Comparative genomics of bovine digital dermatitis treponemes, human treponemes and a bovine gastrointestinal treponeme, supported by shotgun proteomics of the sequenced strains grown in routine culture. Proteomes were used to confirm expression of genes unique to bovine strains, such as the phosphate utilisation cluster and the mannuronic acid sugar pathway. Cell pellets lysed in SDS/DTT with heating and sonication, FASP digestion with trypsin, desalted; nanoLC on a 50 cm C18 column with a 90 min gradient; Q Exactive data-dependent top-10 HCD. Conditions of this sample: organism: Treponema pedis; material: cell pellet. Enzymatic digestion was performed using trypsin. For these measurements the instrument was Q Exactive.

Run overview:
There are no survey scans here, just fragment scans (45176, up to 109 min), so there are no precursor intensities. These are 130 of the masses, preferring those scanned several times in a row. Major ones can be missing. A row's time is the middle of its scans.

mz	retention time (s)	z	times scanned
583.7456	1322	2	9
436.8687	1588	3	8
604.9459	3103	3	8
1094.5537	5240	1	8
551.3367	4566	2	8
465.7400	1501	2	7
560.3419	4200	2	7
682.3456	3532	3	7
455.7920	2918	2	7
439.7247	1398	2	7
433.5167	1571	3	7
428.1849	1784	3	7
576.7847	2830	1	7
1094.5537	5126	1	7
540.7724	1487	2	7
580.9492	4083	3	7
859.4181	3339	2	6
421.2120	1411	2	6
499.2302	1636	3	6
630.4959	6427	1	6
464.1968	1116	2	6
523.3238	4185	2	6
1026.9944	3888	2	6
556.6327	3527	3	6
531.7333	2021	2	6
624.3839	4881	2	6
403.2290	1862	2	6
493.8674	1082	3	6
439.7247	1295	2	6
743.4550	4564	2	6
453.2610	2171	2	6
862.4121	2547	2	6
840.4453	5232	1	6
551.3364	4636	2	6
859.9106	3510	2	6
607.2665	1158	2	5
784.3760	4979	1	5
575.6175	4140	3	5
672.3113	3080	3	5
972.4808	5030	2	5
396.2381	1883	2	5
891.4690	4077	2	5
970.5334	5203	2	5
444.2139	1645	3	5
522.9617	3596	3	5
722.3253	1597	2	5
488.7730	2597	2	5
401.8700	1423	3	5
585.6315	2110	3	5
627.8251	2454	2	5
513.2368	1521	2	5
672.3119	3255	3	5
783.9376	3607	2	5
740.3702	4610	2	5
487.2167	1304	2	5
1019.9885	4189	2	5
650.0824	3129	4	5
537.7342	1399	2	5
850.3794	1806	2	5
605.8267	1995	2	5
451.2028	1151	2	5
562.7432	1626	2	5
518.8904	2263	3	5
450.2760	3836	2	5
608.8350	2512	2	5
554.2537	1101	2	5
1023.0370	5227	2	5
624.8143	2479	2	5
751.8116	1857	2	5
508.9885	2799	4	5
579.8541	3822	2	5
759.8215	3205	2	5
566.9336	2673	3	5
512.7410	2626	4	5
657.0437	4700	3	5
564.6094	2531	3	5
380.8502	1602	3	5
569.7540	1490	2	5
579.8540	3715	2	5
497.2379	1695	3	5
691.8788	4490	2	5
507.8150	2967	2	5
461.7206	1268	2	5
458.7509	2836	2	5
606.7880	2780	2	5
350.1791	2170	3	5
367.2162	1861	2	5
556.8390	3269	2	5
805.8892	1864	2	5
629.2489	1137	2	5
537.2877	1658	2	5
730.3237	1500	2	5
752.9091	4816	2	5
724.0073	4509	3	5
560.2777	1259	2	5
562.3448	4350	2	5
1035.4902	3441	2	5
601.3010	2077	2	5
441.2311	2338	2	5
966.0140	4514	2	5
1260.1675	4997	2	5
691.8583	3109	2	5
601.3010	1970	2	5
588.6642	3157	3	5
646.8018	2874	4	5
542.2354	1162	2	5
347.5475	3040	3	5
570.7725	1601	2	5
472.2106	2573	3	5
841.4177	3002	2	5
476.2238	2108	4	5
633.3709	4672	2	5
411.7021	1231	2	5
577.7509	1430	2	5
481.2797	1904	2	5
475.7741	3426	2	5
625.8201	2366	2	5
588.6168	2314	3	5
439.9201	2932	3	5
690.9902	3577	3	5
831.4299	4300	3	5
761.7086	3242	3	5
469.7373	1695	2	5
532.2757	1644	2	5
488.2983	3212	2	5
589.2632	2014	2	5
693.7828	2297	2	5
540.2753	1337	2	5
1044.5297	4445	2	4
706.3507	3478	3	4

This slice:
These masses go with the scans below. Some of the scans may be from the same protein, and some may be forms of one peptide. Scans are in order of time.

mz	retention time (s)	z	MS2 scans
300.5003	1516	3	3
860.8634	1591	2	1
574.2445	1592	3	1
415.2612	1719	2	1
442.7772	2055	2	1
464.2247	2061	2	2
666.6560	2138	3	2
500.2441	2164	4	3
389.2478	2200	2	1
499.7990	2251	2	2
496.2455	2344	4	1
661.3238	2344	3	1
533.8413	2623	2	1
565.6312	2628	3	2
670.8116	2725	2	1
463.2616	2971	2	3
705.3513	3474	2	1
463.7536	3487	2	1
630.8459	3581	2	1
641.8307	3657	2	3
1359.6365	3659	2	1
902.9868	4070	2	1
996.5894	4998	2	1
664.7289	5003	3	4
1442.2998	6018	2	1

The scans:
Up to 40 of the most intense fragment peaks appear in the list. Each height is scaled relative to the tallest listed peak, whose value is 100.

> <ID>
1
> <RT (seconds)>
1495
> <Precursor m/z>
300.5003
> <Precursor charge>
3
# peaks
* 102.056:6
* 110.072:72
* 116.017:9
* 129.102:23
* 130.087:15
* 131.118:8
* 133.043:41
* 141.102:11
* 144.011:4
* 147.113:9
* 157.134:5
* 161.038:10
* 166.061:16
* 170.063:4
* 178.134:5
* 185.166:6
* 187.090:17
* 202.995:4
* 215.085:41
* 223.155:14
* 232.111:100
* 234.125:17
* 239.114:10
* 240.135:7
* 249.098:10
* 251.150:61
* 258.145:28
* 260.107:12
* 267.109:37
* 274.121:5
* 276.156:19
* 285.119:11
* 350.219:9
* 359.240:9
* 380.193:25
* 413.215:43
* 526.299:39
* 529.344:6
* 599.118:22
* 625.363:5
Putative IDs:
* LC(cam)VLHEK as its M+1 isotope | 0.90
Source protein: Albumin (ALB, P02769, Bos taurus), a common contaminant
Interpreted peaks: 110.072: immonium H, 413.215: y3, 133.043: immonium C(cam), 526.299: y4, 258.145: y2-H2O, 380.193: internal LHE, 129.102: y1-H2O, 276.156: y2, 130.087: y1-NH3, 147.113: y1, 350.219: internal VLH, 102.056: immonium E, 625.363: y5, 274.121: b2

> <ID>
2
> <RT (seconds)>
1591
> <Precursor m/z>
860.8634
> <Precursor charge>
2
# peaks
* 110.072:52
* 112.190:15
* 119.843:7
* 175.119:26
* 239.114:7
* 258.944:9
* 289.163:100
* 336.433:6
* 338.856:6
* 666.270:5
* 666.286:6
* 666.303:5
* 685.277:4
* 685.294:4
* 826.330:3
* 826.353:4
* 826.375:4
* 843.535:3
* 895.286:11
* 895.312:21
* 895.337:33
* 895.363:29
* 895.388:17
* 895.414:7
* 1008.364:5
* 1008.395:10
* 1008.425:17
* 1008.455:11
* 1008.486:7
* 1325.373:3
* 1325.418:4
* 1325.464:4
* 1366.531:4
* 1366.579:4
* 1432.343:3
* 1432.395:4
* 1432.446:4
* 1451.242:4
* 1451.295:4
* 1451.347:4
Putative IDs:
* STNGDTHLGGDDFDNR | 0.90
Source protein: Chaperone protein DnaK (dnaK, A0AA87TFF2, Treponema medium)
Interpreted peaks: 289.163: y2, 110.072: immonium H, 895.363: y8, 175.119: y1, 1008.425: y9, 239.114: internal TH, 666.286: y5, 826.375: b8

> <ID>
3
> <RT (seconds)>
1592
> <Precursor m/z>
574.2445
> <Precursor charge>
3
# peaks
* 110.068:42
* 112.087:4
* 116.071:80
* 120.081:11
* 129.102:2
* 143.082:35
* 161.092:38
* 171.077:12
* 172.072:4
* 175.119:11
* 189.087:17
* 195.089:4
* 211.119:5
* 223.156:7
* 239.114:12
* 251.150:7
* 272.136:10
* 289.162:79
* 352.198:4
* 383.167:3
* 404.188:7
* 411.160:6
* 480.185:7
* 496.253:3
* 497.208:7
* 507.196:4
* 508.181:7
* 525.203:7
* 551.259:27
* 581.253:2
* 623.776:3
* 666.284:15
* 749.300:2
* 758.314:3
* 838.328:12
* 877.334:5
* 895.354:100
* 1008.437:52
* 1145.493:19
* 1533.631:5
The same neutral mass as scan 2, at another charge and at about the same time. Recurring here: scan 2's y1, y2, y5, y8 and y9.
Putative IDs:
* STNGDTHLGGDDFDNR | 0.99
Source protein: Chaperone protein DnaK (dnaK, A0AA87TFF2, Treponema medium)
Interpreted peaks: 895.354: y8, 289.162: y2, 1008.437: y9, 161.092: a2, 551.259: y4, 1145.493: y10, 189.087: b2, 666.284: y5, 239.114: internal TH, 838.328: y7, 171.077: b2-H2O, 120.081: immonium F, 175.119: y1, 272.136: y2-NH3, 404.188: y3, 223.156: internal HL-CO, 251.150: internal HL, 411.160: y7-NH3²⁺, 211.119: internal TH-CO, 172.072: internal NG, 352.198: internal THL, 112.087: immonium R-NH3, 758.314: y14-NH3²⁺, 623.776: y11²⁺

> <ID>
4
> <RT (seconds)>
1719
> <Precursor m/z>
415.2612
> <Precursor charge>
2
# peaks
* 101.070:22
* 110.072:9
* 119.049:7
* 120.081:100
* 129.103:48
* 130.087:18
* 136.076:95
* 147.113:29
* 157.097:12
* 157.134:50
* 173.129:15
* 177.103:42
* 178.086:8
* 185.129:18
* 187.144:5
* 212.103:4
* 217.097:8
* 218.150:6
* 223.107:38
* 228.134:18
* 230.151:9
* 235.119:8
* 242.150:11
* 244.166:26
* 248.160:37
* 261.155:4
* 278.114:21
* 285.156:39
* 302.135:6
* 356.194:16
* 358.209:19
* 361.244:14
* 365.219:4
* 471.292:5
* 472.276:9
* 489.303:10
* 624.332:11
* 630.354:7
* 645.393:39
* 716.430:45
Putative IDs:
* LAGVQITK | 0.99
Source protein: Amino acid carrier (TPE_1876, S5ZVM0, Treponema pedis)
Interpreted peaks: 157.134: a2, 129.103: y1-H2O, 716.430: y7, 285.156: internal GVQ, 645.393: y6, 248.160: y2, 147.113: y1, 101.070: immonium Q, 130.087: y1-NH3, 228.134: internal AGV, 185.129: b2, 356.194: internal AGVQ, 361.244: y3, 242.150: b3, 489.303: y4, 230.151: y2-H2O, 472.276: y4-NH3, 471.292: y4-H2O

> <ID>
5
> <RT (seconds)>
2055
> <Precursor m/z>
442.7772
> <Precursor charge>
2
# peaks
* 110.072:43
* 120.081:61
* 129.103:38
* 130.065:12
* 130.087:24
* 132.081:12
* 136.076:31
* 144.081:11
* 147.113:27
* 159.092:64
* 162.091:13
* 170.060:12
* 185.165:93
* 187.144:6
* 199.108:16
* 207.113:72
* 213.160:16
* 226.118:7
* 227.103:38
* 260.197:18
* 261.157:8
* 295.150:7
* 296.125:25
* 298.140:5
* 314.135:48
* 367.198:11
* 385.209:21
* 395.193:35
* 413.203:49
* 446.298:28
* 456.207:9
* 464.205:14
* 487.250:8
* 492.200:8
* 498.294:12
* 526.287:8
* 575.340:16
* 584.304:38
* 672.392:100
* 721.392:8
Putative IDs:
* VLPESVIK | 0.99
Source protein: CCS family citrate carrier protein (TPE_0246, S5ZJM0, Treponema pedis)
Interpreted peaks: 672.392: y6, 185.165: a2, 413.203: internal PESV, 314.135: internal PES, 129.103: y1-H2O, 446.298: y4, 147.113: y1, 296.125: internal PES-H2O, 130.087: y1-NH3, 260.197: y2, 575.340: y5, 213.160: b2, 498.294: a5, 526.287: b5

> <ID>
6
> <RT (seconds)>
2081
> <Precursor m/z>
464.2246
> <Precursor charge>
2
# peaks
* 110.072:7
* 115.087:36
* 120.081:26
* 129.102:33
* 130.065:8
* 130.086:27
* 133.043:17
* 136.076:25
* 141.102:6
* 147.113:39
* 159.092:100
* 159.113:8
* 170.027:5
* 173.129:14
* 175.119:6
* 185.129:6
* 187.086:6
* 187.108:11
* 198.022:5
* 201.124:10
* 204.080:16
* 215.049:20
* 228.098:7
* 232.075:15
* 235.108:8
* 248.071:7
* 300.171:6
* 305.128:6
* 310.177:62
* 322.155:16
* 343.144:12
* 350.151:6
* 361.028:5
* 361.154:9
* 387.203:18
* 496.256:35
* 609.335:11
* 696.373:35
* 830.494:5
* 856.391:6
Putative IDs:
* AC(cam)SLWYK | 0.99
Source protein: CCS family citrate carrier protein (TPE_0246, S5ZJM0, Treponema pedis)
Interpreted peaks: 159.092: immonium W, 310.177: y2, 147.113: y1, 496.256: y3, 696.373: y5, 129.102: y1-H2O, 130.086: y1-NH3, 136.076: immonium Y, 387.203: internal SLW, 133.043: immonium C(cam), 322.155: internal WY-CO, 204.080: a2, 232.075: b2, 173.129: internal SL-CO, 343.144: internal C(cam)SL-H2O, 609.335: y4, 201.124: internal SL, 361.154: internal C(cam)SL, 248.071: internal C(cam)S, 300.171: internal LW, 350.151: internal WY

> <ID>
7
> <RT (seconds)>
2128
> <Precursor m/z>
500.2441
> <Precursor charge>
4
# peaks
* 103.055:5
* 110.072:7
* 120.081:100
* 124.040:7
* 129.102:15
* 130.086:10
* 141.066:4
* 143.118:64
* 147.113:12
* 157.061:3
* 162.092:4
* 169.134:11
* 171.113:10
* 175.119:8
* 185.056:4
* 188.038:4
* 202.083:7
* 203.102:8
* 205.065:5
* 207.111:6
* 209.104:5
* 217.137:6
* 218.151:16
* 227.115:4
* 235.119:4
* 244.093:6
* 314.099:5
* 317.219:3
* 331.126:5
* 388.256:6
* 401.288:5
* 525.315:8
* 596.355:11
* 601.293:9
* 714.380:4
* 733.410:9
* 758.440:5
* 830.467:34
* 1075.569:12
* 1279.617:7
Putative IDs:
* GLFSNEAGM(ox)GSTPHAHAVAK | 0.99
Source protein: Amino acid carrier (TPE_1876, S5ZVM0, Treponema pedis)
Interpreted peaks: 120.081: immonium F, 143.118: a2, 830.467: y8, 218.151: y2, 129.102: y1-H2O, 1075.569: y11, 147.113: y1, 596.355: y6, 130.086: y1-NH3, 171.113: b2, 733.410: y7, 525.315: y5, 202.083: internal SN, 110.072: immonium H, 1279.617: y13, 244.093: internal NE, 388.256: y4, 205.065: internal GM(ox), 331.126: internal SNE, 209.104: internal HA, 235.119: internal PH, 317.219: y3

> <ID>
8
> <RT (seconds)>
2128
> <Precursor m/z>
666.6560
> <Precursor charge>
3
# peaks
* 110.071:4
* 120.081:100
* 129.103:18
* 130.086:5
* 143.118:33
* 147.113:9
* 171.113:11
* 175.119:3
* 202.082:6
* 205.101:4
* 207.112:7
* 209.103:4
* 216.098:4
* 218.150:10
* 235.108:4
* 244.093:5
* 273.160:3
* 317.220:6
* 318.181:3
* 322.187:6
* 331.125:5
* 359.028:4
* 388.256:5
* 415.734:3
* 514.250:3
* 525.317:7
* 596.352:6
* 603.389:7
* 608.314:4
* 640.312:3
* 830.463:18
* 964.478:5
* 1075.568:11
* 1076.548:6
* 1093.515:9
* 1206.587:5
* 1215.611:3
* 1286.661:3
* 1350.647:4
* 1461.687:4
Same neutral mass as scan 7, in a different charge state and at about the same time. Shared peaks include that scan's y1, y2, y3, y4, y5, y6, y8 and y11.
Putative IDs:
* GLFSNEAGM(ox)GSTPHAHAVAK | 0.99
Source protein: Amino acid carrier (TPE_1876, S5ZVM0, Treponema pedis)
Interpreted peaks: 120.081: immonium F, 143.118: a2, 830.463: y8, 129.103: y1-H2O, 1075.568: y11, 171.113: b2, 218.150: y2, 147.113: y1, 207.112: internal FS-CO, 525.317: y5, 317.220: y3, 596.352: y6, 202.082: internal SN, 130.086: y1-NH3, 388.256: y4, 331.125: internal SNE, 244.093: internal NE, 1350.647: y14, 216.098: internal NE-CO, 1461.687: y15-H2O, 110.071: immonium H, 235.108: internal FS, 209.103: internal HA, 608.314: y13-CH4SO²⁺, 1286.661: y14-CH4SO, 640.312: y13²⁺, 514.250: internal PHAHA, 415.734: y8²⁺, 318.181: b3

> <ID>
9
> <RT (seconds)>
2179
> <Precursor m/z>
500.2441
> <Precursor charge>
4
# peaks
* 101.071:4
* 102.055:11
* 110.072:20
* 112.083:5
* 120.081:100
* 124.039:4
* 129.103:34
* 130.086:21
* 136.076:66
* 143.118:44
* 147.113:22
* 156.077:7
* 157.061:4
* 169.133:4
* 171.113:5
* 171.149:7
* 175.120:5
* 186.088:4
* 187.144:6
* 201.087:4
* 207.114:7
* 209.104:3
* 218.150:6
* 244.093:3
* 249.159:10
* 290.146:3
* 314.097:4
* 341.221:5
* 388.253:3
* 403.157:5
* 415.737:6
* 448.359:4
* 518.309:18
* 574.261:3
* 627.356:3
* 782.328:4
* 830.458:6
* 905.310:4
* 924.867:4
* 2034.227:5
Same precursor as scan 7. Shared peaks include scan 7's b2, y1, y2, y4 and y8.
Putative IDs:
* GLFSNEAGM(ox)GSTPHAHAVAK | 0.90
Source protein: Amino acid carrier (TPE_1876, S5ZVM0, Treponema pedis)
Interpreted peaks: 120.081: immonium F, 143.118: a2, 129.103: y1-H2O, 147.113: y1, 130.086: y1-NH3, 110.072: immonium H, 102.055: immonium E, 218.150: y2, 830.458: y8, 415.737: y8²⁺, 171.113: b2, 201.087: internal EA, 244.093: internal NE, 209.104: internal HA, 388.253: y4

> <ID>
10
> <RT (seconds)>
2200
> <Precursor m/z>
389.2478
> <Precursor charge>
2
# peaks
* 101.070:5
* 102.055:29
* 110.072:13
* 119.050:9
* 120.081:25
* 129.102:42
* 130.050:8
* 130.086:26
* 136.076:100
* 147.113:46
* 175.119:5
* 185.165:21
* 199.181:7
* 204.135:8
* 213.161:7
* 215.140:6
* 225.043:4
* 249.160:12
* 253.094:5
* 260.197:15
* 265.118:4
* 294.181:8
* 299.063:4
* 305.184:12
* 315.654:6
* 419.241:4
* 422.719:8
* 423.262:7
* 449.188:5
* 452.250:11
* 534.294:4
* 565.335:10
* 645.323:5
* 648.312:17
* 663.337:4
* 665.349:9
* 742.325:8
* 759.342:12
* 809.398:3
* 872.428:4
Putative IDs:
* IVIFTGK | 0.99
Source protein: Translation initiation factor IF-2 (infB, A0A1H9IDT9, Treponema bryantii)
Interpreted peaks: 147.113: y1, 129.102: y1-H2O, 130.086: y1-NH3, 120.081: immonium F, 185.165: a2, 305.184: y3, 452.250: y4, 565.335: y5, 204.135: y2, 213.161: b2

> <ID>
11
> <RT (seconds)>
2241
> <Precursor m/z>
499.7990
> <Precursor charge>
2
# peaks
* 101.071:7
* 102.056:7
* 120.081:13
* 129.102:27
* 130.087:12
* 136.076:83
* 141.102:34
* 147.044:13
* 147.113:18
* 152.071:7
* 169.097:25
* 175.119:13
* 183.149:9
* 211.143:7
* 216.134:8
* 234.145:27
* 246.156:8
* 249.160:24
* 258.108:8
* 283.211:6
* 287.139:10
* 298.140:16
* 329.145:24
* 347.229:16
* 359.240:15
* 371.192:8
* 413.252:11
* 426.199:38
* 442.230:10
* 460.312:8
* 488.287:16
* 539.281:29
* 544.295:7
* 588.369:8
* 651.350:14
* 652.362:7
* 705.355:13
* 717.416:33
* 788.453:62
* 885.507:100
Putative IDs:
* IPAEQILSK | 0.99
Source protein: CCS family citrate carrier protein (TPE_0246, S5ZJM0, Treponema pedis)
Interpreted peaks: 885.507: y8, 788.453: y7, 426.199: internal PAEQ, 141.102: internal PA-CO, 717.416: y6, 539.281: b5, 234.145: y2, 129.102: y1-H2O, 169.097: internal PA, 329.145: internal AEQ, 147.113: y1, 347.229: y3, 298.140: internal PAE, 130.087: y1-NH3, 442.230: internal AEQI, 183.149: a2, 460.312: y4, 371.192: internal EQI, 258.108: internal EQ, 588.369: y5, 216.134: y2-H2O, 102.056: immonium E, 211.143: b2, 101.071: immonium Q, 652.362: b6

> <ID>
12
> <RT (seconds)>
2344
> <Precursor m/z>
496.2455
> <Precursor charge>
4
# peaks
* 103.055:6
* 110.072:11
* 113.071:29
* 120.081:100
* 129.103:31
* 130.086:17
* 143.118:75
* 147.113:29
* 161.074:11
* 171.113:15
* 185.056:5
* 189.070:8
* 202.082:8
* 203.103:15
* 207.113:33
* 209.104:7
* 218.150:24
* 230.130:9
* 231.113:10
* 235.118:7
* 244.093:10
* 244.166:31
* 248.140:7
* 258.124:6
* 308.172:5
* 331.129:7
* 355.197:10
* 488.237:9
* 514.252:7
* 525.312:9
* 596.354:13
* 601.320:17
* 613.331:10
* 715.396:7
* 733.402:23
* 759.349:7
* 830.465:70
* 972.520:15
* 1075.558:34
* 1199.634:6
Relative to scan 8, this peptide measures about 15.99 Da lighter. Recurring here: that scan's b2, y1, y2, y5, y6, y8 and y11.
Putative IDs:
* GLFSNEAGMGSTPHAHAVAK | 0.90
Source protein: Amino acid carrier (TPE_1876, S5ZVM0, Treponema pedis)
Interpreted peaks: 120.081: immonium F, 143.118: a2, 830.465: y8, 1075.558: y11, 129.103: y1-H2O, 147.113: y1, 218.150: y2, 733.402: y7, 130.086: y1-NH3, 171.113: b2, 596.354: y6, 110.072: immonium H, 161.074: internal GM-CO, 244.093: internal NE, 525.312: y5, 189.070: internal GM, 202.082: internal SN, 209.104: internal HA, 514.252: internal PHAHA, 235.118: internal PH, 308.172: internal HAV

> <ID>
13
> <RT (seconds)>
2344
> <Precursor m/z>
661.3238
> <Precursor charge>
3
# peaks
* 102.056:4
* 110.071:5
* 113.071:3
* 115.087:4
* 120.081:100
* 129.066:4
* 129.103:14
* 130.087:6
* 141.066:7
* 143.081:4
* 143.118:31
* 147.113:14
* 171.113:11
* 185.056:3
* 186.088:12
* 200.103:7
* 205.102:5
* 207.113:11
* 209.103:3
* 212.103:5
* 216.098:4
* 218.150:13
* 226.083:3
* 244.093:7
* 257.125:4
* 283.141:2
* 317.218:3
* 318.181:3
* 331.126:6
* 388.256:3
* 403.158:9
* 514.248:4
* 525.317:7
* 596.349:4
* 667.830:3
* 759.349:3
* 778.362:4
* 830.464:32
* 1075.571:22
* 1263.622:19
Same neutral mass as scan 12, at another charge and at about the same time. Recurring here: that scan's b2, y1, y2, y5, y6, y8 and y11.
Putative IDs:
* GLFSNEAGMGSTPHAHAVAK | 0.99
Source protein: Amino acid carrier (TPE_1876, S5ZVM0, Treponema pedis)
Interpreted peaks: 120.081: immonium F, 830.464: y8, 143.118: a2, 1075.571: y11, 1263.622: y13, 147.113: y1, 129.103: y1-H2O, 218.150: y2, 171.113: b2, 244.093: internal NE, 525.317: y5, 130.087: y1-NH3, 331.126: internal SNE, 110.071: immonium H, 216.098: internal NE-CO, 596.349: y6, 102.056: immonium E, 129.066: internal AG, 209.103: internal HA, 318.181: b3, 388.256: y4, 317.218: y3, 226.083: internal NE-H2O, 667.830: y14²⁺

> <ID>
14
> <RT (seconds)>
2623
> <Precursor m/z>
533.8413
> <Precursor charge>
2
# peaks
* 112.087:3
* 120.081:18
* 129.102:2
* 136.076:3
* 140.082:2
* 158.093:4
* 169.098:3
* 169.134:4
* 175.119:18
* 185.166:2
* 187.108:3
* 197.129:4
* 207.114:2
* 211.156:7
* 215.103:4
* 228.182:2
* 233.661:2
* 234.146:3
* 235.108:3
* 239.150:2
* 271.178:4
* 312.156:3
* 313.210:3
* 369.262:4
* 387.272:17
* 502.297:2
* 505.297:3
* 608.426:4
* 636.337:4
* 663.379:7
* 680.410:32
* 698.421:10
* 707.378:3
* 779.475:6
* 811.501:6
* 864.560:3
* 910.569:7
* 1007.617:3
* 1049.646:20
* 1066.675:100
Putative IDs:
* IRPAIEVLR | 0.25
* RIPAIEVLR | 0.10
Source protein: Uncharacterized protein (HNP76_000976, A0A7W8LLN9, Treponema ruminis), if the peptide is right
Interpreted peaks for the leading candidate: 1066.675: prec, 680.410: b6, 175.119: y1, 387.272: y3, 663.379: b6-NH3, 779.475: b7, 369.262: y3-H2O, 271.178: y2-NH3, 158.093: y1-NH3, 112.087: immonium R-NH3

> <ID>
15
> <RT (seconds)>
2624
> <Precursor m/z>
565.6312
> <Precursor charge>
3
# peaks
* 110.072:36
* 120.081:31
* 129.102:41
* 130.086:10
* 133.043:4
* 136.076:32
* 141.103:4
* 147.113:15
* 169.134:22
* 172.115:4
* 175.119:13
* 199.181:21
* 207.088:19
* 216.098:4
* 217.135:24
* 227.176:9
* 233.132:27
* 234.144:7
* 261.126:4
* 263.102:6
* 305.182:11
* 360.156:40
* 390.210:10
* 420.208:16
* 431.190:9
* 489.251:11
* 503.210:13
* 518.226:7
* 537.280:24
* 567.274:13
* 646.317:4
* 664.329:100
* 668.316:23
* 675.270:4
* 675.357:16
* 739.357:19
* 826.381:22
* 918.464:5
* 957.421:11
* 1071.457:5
Putative IDs:
* LLKDYNNGLPFDASK | 0.99
Source protein: Amino acid carrier (TPE_1876, S5ZVM0, Treponema pedis)
Interpreted peaks: 664.329: y6, 129.102: y1-H2O, 360.156: internal PFD, 136.076: immonium Y, 120.081: immonium F, 169.134: b3-H2O²⁺, 199.181: a2, 420.208: y4, 147.113: y1, 567.274: y5, 305.182: y3, 130.086: y1-NH3, 227.176: b2, 431.190: internal PFDA, 234.144: y2, 518.226: internal PFDAS, 263.102: internal FD, 918.464: b8, 646.317: y6-H2O
Another precursor seems to contribute: M(ox)IINHNMSAM(ox)FAQR [z=3] - 175.119: y1, 261.126: b2, 668.316: y5, 739.357: b6, 826.381: y7, 957.421: b8

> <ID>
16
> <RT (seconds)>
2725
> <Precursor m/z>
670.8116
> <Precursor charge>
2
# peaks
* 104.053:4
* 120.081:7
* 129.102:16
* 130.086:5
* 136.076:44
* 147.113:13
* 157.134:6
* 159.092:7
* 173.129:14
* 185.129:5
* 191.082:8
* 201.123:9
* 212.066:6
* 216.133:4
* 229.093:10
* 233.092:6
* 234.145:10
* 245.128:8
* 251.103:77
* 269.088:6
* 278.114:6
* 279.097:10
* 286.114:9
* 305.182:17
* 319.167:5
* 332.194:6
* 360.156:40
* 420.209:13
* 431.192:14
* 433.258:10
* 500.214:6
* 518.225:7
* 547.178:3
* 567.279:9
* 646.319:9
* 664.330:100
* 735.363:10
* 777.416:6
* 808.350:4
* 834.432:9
Relative to scan 15, the neutral mass is about 354.26 Da lighter. Recurring here: scan 15's y1, y2, y3, y4, y5 and y6.
Putative IDs:
* DYNNGLPFDASK | 0.99
Source protein: Amino acid carrier (TPE_1876, S5ZVM0, Treponema pedis)
Interpreted peaks: 664.330: y6, 251.103: a2, 136.076: immonium Y, 360.156: internal PFD, 305.182: y3, 129.102: y1-H2O, 431.192: internal PFDA, 420.209: y4, 147.113: y1, 229.093: internal NN, 234.145: y2, 279.097: b2, 286.114: internal NNG, 567.279: y5, 646.319: y6-H2O, 834.432: y8, 245.128: internal PF, 120.081: immonium F, 518.225: internal PFDAS, 278.114: internal YN, 777.416: y7, 130.086: y1-NH3, 216.133: y2-H2O, 547.178: b5-NH3

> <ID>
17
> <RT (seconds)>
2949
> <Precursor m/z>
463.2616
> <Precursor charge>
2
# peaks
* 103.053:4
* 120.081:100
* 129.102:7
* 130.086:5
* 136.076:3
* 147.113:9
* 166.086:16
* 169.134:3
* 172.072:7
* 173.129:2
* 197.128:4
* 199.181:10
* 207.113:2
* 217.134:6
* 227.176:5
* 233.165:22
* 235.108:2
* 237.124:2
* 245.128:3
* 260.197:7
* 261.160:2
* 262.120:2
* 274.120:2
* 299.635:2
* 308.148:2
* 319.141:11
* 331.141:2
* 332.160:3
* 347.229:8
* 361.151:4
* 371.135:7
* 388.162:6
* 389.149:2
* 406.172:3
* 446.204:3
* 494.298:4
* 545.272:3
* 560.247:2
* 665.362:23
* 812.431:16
Putative IDs:
* LFGNFSLK | 0.99
Source protein: Amino acid carrier (TPE_1876, S5ZVM0, Treponema pedis)
Interpreted peaks: 120.081: immonium F, 665.362: y6, 233.165: a2, 812.431: y7, 319.141: internal FGN, 147.113: y1, 347.229: y3, 172.072: internal GN, 129.102: y1-H2O, 260.197: y2, 130.086: y1-NH3, 494.298: y4, 406.172: internal GNFS, 235.108: internal FS, 207.113: internal FS-CO, 261.160: b2, 262.120: internal NF

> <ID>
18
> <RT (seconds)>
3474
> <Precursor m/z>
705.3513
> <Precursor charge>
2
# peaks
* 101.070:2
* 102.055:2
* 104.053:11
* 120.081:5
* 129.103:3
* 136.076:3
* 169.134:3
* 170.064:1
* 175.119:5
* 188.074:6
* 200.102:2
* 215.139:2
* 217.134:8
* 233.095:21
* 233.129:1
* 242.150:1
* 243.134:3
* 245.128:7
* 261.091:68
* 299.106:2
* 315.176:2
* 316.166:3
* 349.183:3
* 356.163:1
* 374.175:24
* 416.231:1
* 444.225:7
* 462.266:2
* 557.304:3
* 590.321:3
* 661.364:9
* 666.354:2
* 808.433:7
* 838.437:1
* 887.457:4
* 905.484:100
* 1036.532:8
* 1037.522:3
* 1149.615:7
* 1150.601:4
Putative IDs:
* MELMPFAQISSR | 0.99
Source protein: CCS family citrate carrier protein (TPE_0246, S5ZJM0, Treponema pedis)
Interpreted peaks: 905.484: y8, 261.091: b2, 374.175: b3, 233.095: a2, 104.053: immonium M, 661.364: y6, 1036.532: y9, 217.134: internal PF-CO, 444.225: internal PFAQ, 808.433: y7, 1149.615: y10, 245.128: internal PF, 175.119: y1, 120.081: immonium F, 349.183: y3, 316.166: internal PFA, 590.321: y5, 243.134: internal EL, 462.266: y4, 200.102: internal AQ, 102.055: immonium E, 215.139: internal EL-CO, 101.070: immonium Q, 242.150: internal QI, 356.163: b3-H2O

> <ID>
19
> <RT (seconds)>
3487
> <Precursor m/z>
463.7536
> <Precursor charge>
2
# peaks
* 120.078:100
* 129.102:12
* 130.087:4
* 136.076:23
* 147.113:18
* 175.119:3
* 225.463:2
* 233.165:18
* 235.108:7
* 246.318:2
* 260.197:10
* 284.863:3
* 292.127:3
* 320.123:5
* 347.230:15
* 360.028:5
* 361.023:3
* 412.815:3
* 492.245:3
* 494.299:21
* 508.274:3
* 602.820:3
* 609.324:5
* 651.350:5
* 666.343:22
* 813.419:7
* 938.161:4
Against scan 17, this peptide measures about 0.98 Da heavier. Shared peaks include that scan's y1, y2, y3 and y4. Shifted by that mass: that scan's y6 to 666.343, y7 to 813.419.
Putative IDs:
* LFGN(deam)FSLK | 0.99
Source protein: Amino acid carrier (TPE_1876, S5ZVM0, Treponema pedis)
Interpreted peaks: 666.343: y6, 494.299: y4, 233.165: a2, 147.113: y1, 347.230: y3, 129.102: y1-H2O, 260.197: y2, 813.419: y7, 609.324: y5, 320.123: internal FGN(deam), 130.087: y1-NH3

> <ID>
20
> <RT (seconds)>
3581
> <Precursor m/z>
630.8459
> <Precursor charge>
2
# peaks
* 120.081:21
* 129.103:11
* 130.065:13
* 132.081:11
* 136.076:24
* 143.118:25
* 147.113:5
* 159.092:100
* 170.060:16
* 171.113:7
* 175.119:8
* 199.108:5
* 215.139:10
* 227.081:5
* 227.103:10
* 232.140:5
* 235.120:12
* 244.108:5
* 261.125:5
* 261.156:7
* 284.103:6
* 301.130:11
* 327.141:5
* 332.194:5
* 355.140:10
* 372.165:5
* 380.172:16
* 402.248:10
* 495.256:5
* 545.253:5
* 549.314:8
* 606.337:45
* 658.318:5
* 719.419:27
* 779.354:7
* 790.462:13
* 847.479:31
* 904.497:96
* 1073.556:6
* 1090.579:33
Putative IDs:
* AVWGGALGFGIGR | 0.99
Source protein: Amino acid carrier (TPE_1876, S5ZVM0, Treponema pedis)
Interpreted peaks: 159.092: immonium W, 904.497: y10, 606.337: y6, 1090.579: y11, 847.479: y9, 719.419: y7, 143.118: a2, 120.081: immonium F, 790.462: y8, 301.130: internal WGG, 402.248: y4, 549.314: y5, 175.119: y1, 171.113: b2, 1073.556: y11-NH3, 232.140: y2, 372.165: internal WGGA, 244.108: internal WG
Another precursor seems to contribute: HPYFYAPELLYYANK [z=3] - 147.113: y1, 235.120: b2, 261.156: y2, 332.194: y3, 495.256: y4, 545.253: b4, 658.318: y5, 779.354: b6

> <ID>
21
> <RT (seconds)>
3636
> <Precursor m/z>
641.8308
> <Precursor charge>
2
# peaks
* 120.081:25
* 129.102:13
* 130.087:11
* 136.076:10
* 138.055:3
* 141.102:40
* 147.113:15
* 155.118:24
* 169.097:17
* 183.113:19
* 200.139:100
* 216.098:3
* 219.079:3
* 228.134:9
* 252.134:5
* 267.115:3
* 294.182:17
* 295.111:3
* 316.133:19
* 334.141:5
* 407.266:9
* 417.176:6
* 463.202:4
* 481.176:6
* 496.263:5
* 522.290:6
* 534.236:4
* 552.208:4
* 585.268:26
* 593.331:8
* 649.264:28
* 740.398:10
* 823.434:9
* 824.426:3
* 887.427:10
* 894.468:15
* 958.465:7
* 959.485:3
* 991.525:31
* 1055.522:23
Putative IDs:
* NIPAM(ox)FADIFK | 0.99
Source protein: Amino acid carrier (TPE_1876, S5ZVM0, Treponema pedis)
Interpreted peaks: 200.139: a2, 141.102: internal PA-CO, 991.525: y9-CH4SO, 649.264: internal PAM(ox)FAD, 120.081: immonium F, 1055.522: y9, 316.133: internal PAM(ox), 169.097: internal PA, 294.182: y2, 894.468: y8-CH4SO, 147.113: y1, 129.102: y1-H2O, 130.087: y1-NH3, 887.427: y7, 740.398: y6, 823.434: y7-CH4SO, 407.266: y3, 228.134: b2, 593.331: y5, 958.465: y8, 522.290: y4, 481.176: internal M(ox)FAD, 334.141: internal FAD, 534.236: internal PAM(ox)FA, 463.202: internal PAM(ox)F, 219.079: internal AM(ox), 267.115: internal M(ox)F-CO, 295.111: internal M(ox)F

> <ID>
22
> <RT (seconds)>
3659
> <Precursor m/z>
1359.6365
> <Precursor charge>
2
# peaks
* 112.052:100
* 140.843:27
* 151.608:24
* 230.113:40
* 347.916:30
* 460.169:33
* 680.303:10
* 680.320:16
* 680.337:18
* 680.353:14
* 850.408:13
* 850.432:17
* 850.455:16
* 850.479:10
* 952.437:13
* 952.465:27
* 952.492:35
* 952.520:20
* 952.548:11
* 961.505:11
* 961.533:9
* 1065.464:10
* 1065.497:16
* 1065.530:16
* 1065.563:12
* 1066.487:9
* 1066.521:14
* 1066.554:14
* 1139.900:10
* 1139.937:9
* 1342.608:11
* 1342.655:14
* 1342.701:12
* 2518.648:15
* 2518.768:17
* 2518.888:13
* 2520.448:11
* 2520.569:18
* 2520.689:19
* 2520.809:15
Putative IDs:
* TQDDSGQTVGGPAYYISQGLGNSGFAK | 0.60
Source protein: Amino acid carrier (TPE_1876, S5ZVM0, Treponema pedis), if the peptide is right
Interpreted peaks: 230.113: b2, 460.169: b4, 680.337: y7, 850.432: y9, 1065.530: y11

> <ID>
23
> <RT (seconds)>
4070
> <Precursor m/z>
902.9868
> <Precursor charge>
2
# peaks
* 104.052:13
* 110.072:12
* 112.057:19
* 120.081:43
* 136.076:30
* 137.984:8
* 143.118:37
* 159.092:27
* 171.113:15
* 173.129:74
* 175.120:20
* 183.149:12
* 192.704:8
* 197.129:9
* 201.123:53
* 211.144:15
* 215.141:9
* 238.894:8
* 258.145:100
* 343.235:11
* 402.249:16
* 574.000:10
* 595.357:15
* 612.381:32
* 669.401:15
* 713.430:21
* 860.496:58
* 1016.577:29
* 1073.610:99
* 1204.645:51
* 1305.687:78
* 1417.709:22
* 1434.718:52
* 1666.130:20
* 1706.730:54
Putative IDs:
* SLGIETMGGVFTPLINR | 0.99
Source protein: Chaperone protein DnaK (dnaK, A0AA87TFF2, Treponema medium)
Interpreted peaks: 258.145: b3, 1073.610: y10, 1305.687: y12, 173.129: a2, 860.496: y7, 201.123: b2, 1434.718: y13, 1204.645: y11, 120.081: immonium F, 143.118: internal LG-CO, 612.381: y5, 1016.577: y9, 1417.709: y13-NH3, 713.430: y6, 175.120: y1, 402.249: y3, 171.113: internal LG, 595.357: y5-NH3, 211.144: internal PL, 104.052: immonium M, 183.149: internal PL-CO

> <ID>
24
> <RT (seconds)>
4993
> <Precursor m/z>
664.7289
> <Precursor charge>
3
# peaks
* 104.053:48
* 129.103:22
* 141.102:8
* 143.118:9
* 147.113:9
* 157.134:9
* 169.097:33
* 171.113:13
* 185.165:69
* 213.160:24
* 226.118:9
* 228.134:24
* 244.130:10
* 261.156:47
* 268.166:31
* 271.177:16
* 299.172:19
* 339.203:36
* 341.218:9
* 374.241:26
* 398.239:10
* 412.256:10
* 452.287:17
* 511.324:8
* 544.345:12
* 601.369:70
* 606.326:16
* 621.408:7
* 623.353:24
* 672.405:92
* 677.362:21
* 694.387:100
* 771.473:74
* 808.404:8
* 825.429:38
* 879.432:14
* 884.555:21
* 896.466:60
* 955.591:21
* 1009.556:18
Putative IDs:
* LVPAVALGNAMAIVAGGLLNK | 0.98
Source protein: CCS family citrate carrier protein (TPE_0246, S5ZJM0, Treponema pedis)
Interpreted peaks: 672.405: y7, 771.473: y8, 601.369: y6, 185.165: a2, 104.053: immonium M, 261.156: y2, 339.203: internal PAVA, 169.097: internal PA, 268.166: internal VPA, 374.241: y3, 228.134: internal LN, 213.160: b2, 129.103: y1-H2O, 884.555: y9, 955.591: y10, 299.172: internal AGGL, 452.287: internal PAVAL, 171.113: internal AV, 544.345: y5, 244.130: y2-NH3, 398.239: internal GLLN, 147.113: y1, 143.118: internal AV-CO, 341.218: internal LLN, 141.102: internal PA-CO

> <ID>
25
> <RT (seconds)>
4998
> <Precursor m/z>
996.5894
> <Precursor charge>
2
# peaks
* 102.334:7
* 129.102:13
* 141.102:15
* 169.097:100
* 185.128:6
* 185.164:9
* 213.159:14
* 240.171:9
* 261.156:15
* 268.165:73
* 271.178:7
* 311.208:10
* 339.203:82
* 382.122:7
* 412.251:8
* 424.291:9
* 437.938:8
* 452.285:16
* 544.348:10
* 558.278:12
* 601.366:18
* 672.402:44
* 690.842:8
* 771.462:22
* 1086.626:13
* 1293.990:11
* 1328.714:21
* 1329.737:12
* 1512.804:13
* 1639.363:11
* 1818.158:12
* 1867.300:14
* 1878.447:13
The same neutral mass as scan 24, in a different charge state and at about the same time. The peaks in common include that scan's b2, y2, y5, y6, y7 and y8.
Putative IDs:
* LVPAVALGNAMAIVAGGLLNK | 0.90
Source protein: CCS family citrate carrier protein (TPE_0246, S5ZJM0, Treponema pedis)
Interpreted peaks: 339.203: internal PAVA, 268.165: internal VPA, 672.402: y7, 771.462: y8, 1328.714: y14, 601.366: y6, 452.285: internal PAVAL, 261.156: y2, 213.159: b2, 129.102: y1-H2O, 1086.626: y11, 544.348: y5, 185.164: a2

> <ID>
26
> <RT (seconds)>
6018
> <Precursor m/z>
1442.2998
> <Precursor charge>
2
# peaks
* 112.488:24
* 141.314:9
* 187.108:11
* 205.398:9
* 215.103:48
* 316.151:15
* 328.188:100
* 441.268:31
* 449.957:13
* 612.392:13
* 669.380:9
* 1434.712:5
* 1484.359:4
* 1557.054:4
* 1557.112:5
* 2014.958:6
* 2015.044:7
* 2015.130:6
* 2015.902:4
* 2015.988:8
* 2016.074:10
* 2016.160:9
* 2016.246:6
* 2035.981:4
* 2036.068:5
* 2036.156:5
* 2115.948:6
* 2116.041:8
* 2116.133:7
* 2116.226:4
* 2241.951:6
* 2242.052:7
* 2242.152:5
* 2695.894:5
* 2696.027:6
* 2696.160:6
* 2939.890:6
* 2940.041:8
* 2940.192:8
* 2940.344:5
Putative IDs:
* DVLLLDVTPLSLGIETMGGVFTPLINR | 0.90
Source protein: Chaperone protein DnaK (dnaK, A0AA87TFF2, Treponema medium)
Interpreted peaks: 328.188: b3, 215.103: b2, 441.268: b4, 316.151: internal DVT, 612.392: y5, 187.108: a2, 669.380: b6, 2116.133: y20, 2015.130: y19

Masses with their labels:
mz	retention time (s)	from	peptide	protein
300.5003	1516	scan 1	LC(cam)VLHEK as its M+1 isotope	ALB of Bos taurus, a contaminant
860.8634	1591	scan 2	STNGDTHLGGDDFDNR	dnaK
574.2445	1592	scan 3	STNGDTHLGGDDFDNR	dnaK
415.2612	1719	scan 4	LAGVQITK	Amino acid carrier (S5ZVM0)
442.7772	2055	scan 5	VLPESVIK	CCS family citrate carrier protein (S5ZJM0)
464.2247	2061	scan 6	AC(cam)SLWYK	CCS family citrate carrier protein (S5ZJM0)
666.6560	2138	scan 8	GLFSNEAGM(ox)GSTPHAHAVAK	Amino acid carrier (S5ZVM0)
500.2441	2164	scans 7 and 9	GLFSNEAGM(ox)GSTPHAHAVAK	Amino acid carrier (S5ZVM0)
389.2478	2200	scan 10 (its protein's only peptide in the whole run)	IVIFTGK	infB (rests on one peptide)
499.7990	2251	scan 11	IPAEQILSK	CCS family citrate carrier protein (S5ZJM0)
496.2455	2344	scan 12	GLFSNEAGMGSTPHAHAVAK	Amino acid carrier (S5ZVM0)
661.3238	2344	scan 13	GLFSNEAGMGSTPHAHAVAK	Amino acid carrier (S5ZVM0)
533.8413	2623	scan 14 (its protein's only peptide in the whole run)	IRPAIEVLR (only a guess)	Uncharacterized protein (A0A7W8LLN9), if the peptide is right (rests on one peptide)
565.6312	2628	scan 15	LLKDYNNGLPFDASK	Amino acid carrier (S5ZVM0)
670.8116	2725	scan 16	DYNNGLPFDASK	Amino acid carrier (S5ZVM0)
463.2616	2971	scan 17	LFGNFSLK	Amino acid carrier (S5ZVM0)
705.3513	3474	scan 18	MELMPFAQISSR	CCS family citrate carrier protein (S5ZJM0)
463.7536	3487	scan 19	LFGN(deam)FSLK	Amino acid carrier (S5ZVM0)
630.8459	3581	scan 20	AVWGGALGFGIGR	Amino acid carrier (S5ZVM0)
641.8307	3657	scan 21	NIPAM(ox)FADIFK	Amino acid carrier (S5ZVM0)
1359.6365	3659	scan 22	TQDDSGQTVGGPAYYISQGLGNSGFAK (uncertain)	Amino acid carrier (S5ZVM0), if the peptide is right
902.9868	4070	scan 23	SLGIETMGGVFTPLINR	dnaK
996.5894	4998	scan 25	LVPAVALGNAMAIVAGGLLNK	CCS family citrate carrier protein (S5ZJM0)
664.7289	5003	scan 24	LVPAVALGNAMAIVAGGLLNK	CCS family citrate carrier protein (S5ZJM0)
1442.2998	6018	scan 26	DVLLLDVTPLSLGIETMGGVFTPLINR	dnaK

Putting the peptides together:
- Scans 2, 3, 23 and 26: 3 peptides of Chaperone protein DnaK (dnaK, A0AA87TFF2, Treponema medium). These scans cover residues 213-228 and 381-407 of its 640 residues.
- Scans 4, 7, 8, 9, 12, 13, 15, 16, 17, 19, 20 and 21: 7 peptides of Amino acid carrier (TPE_1876, S5ZVM0, Treponema pedis). These scans cover residues 40-47, 55-62, 246-256, 263-275, 284-303 and 455-469 of its 472 residues. Scan 22 may belong here too.
- Scans 5, 6, 11, 18, 24 and 25: 5 peptides of CCS family citrate carrier protein (TPE_0246, S5ZJM0, Treponema pedis). These scans cover residues 95-102, 200-229, 320-326 and 413-424 of its 444 residues.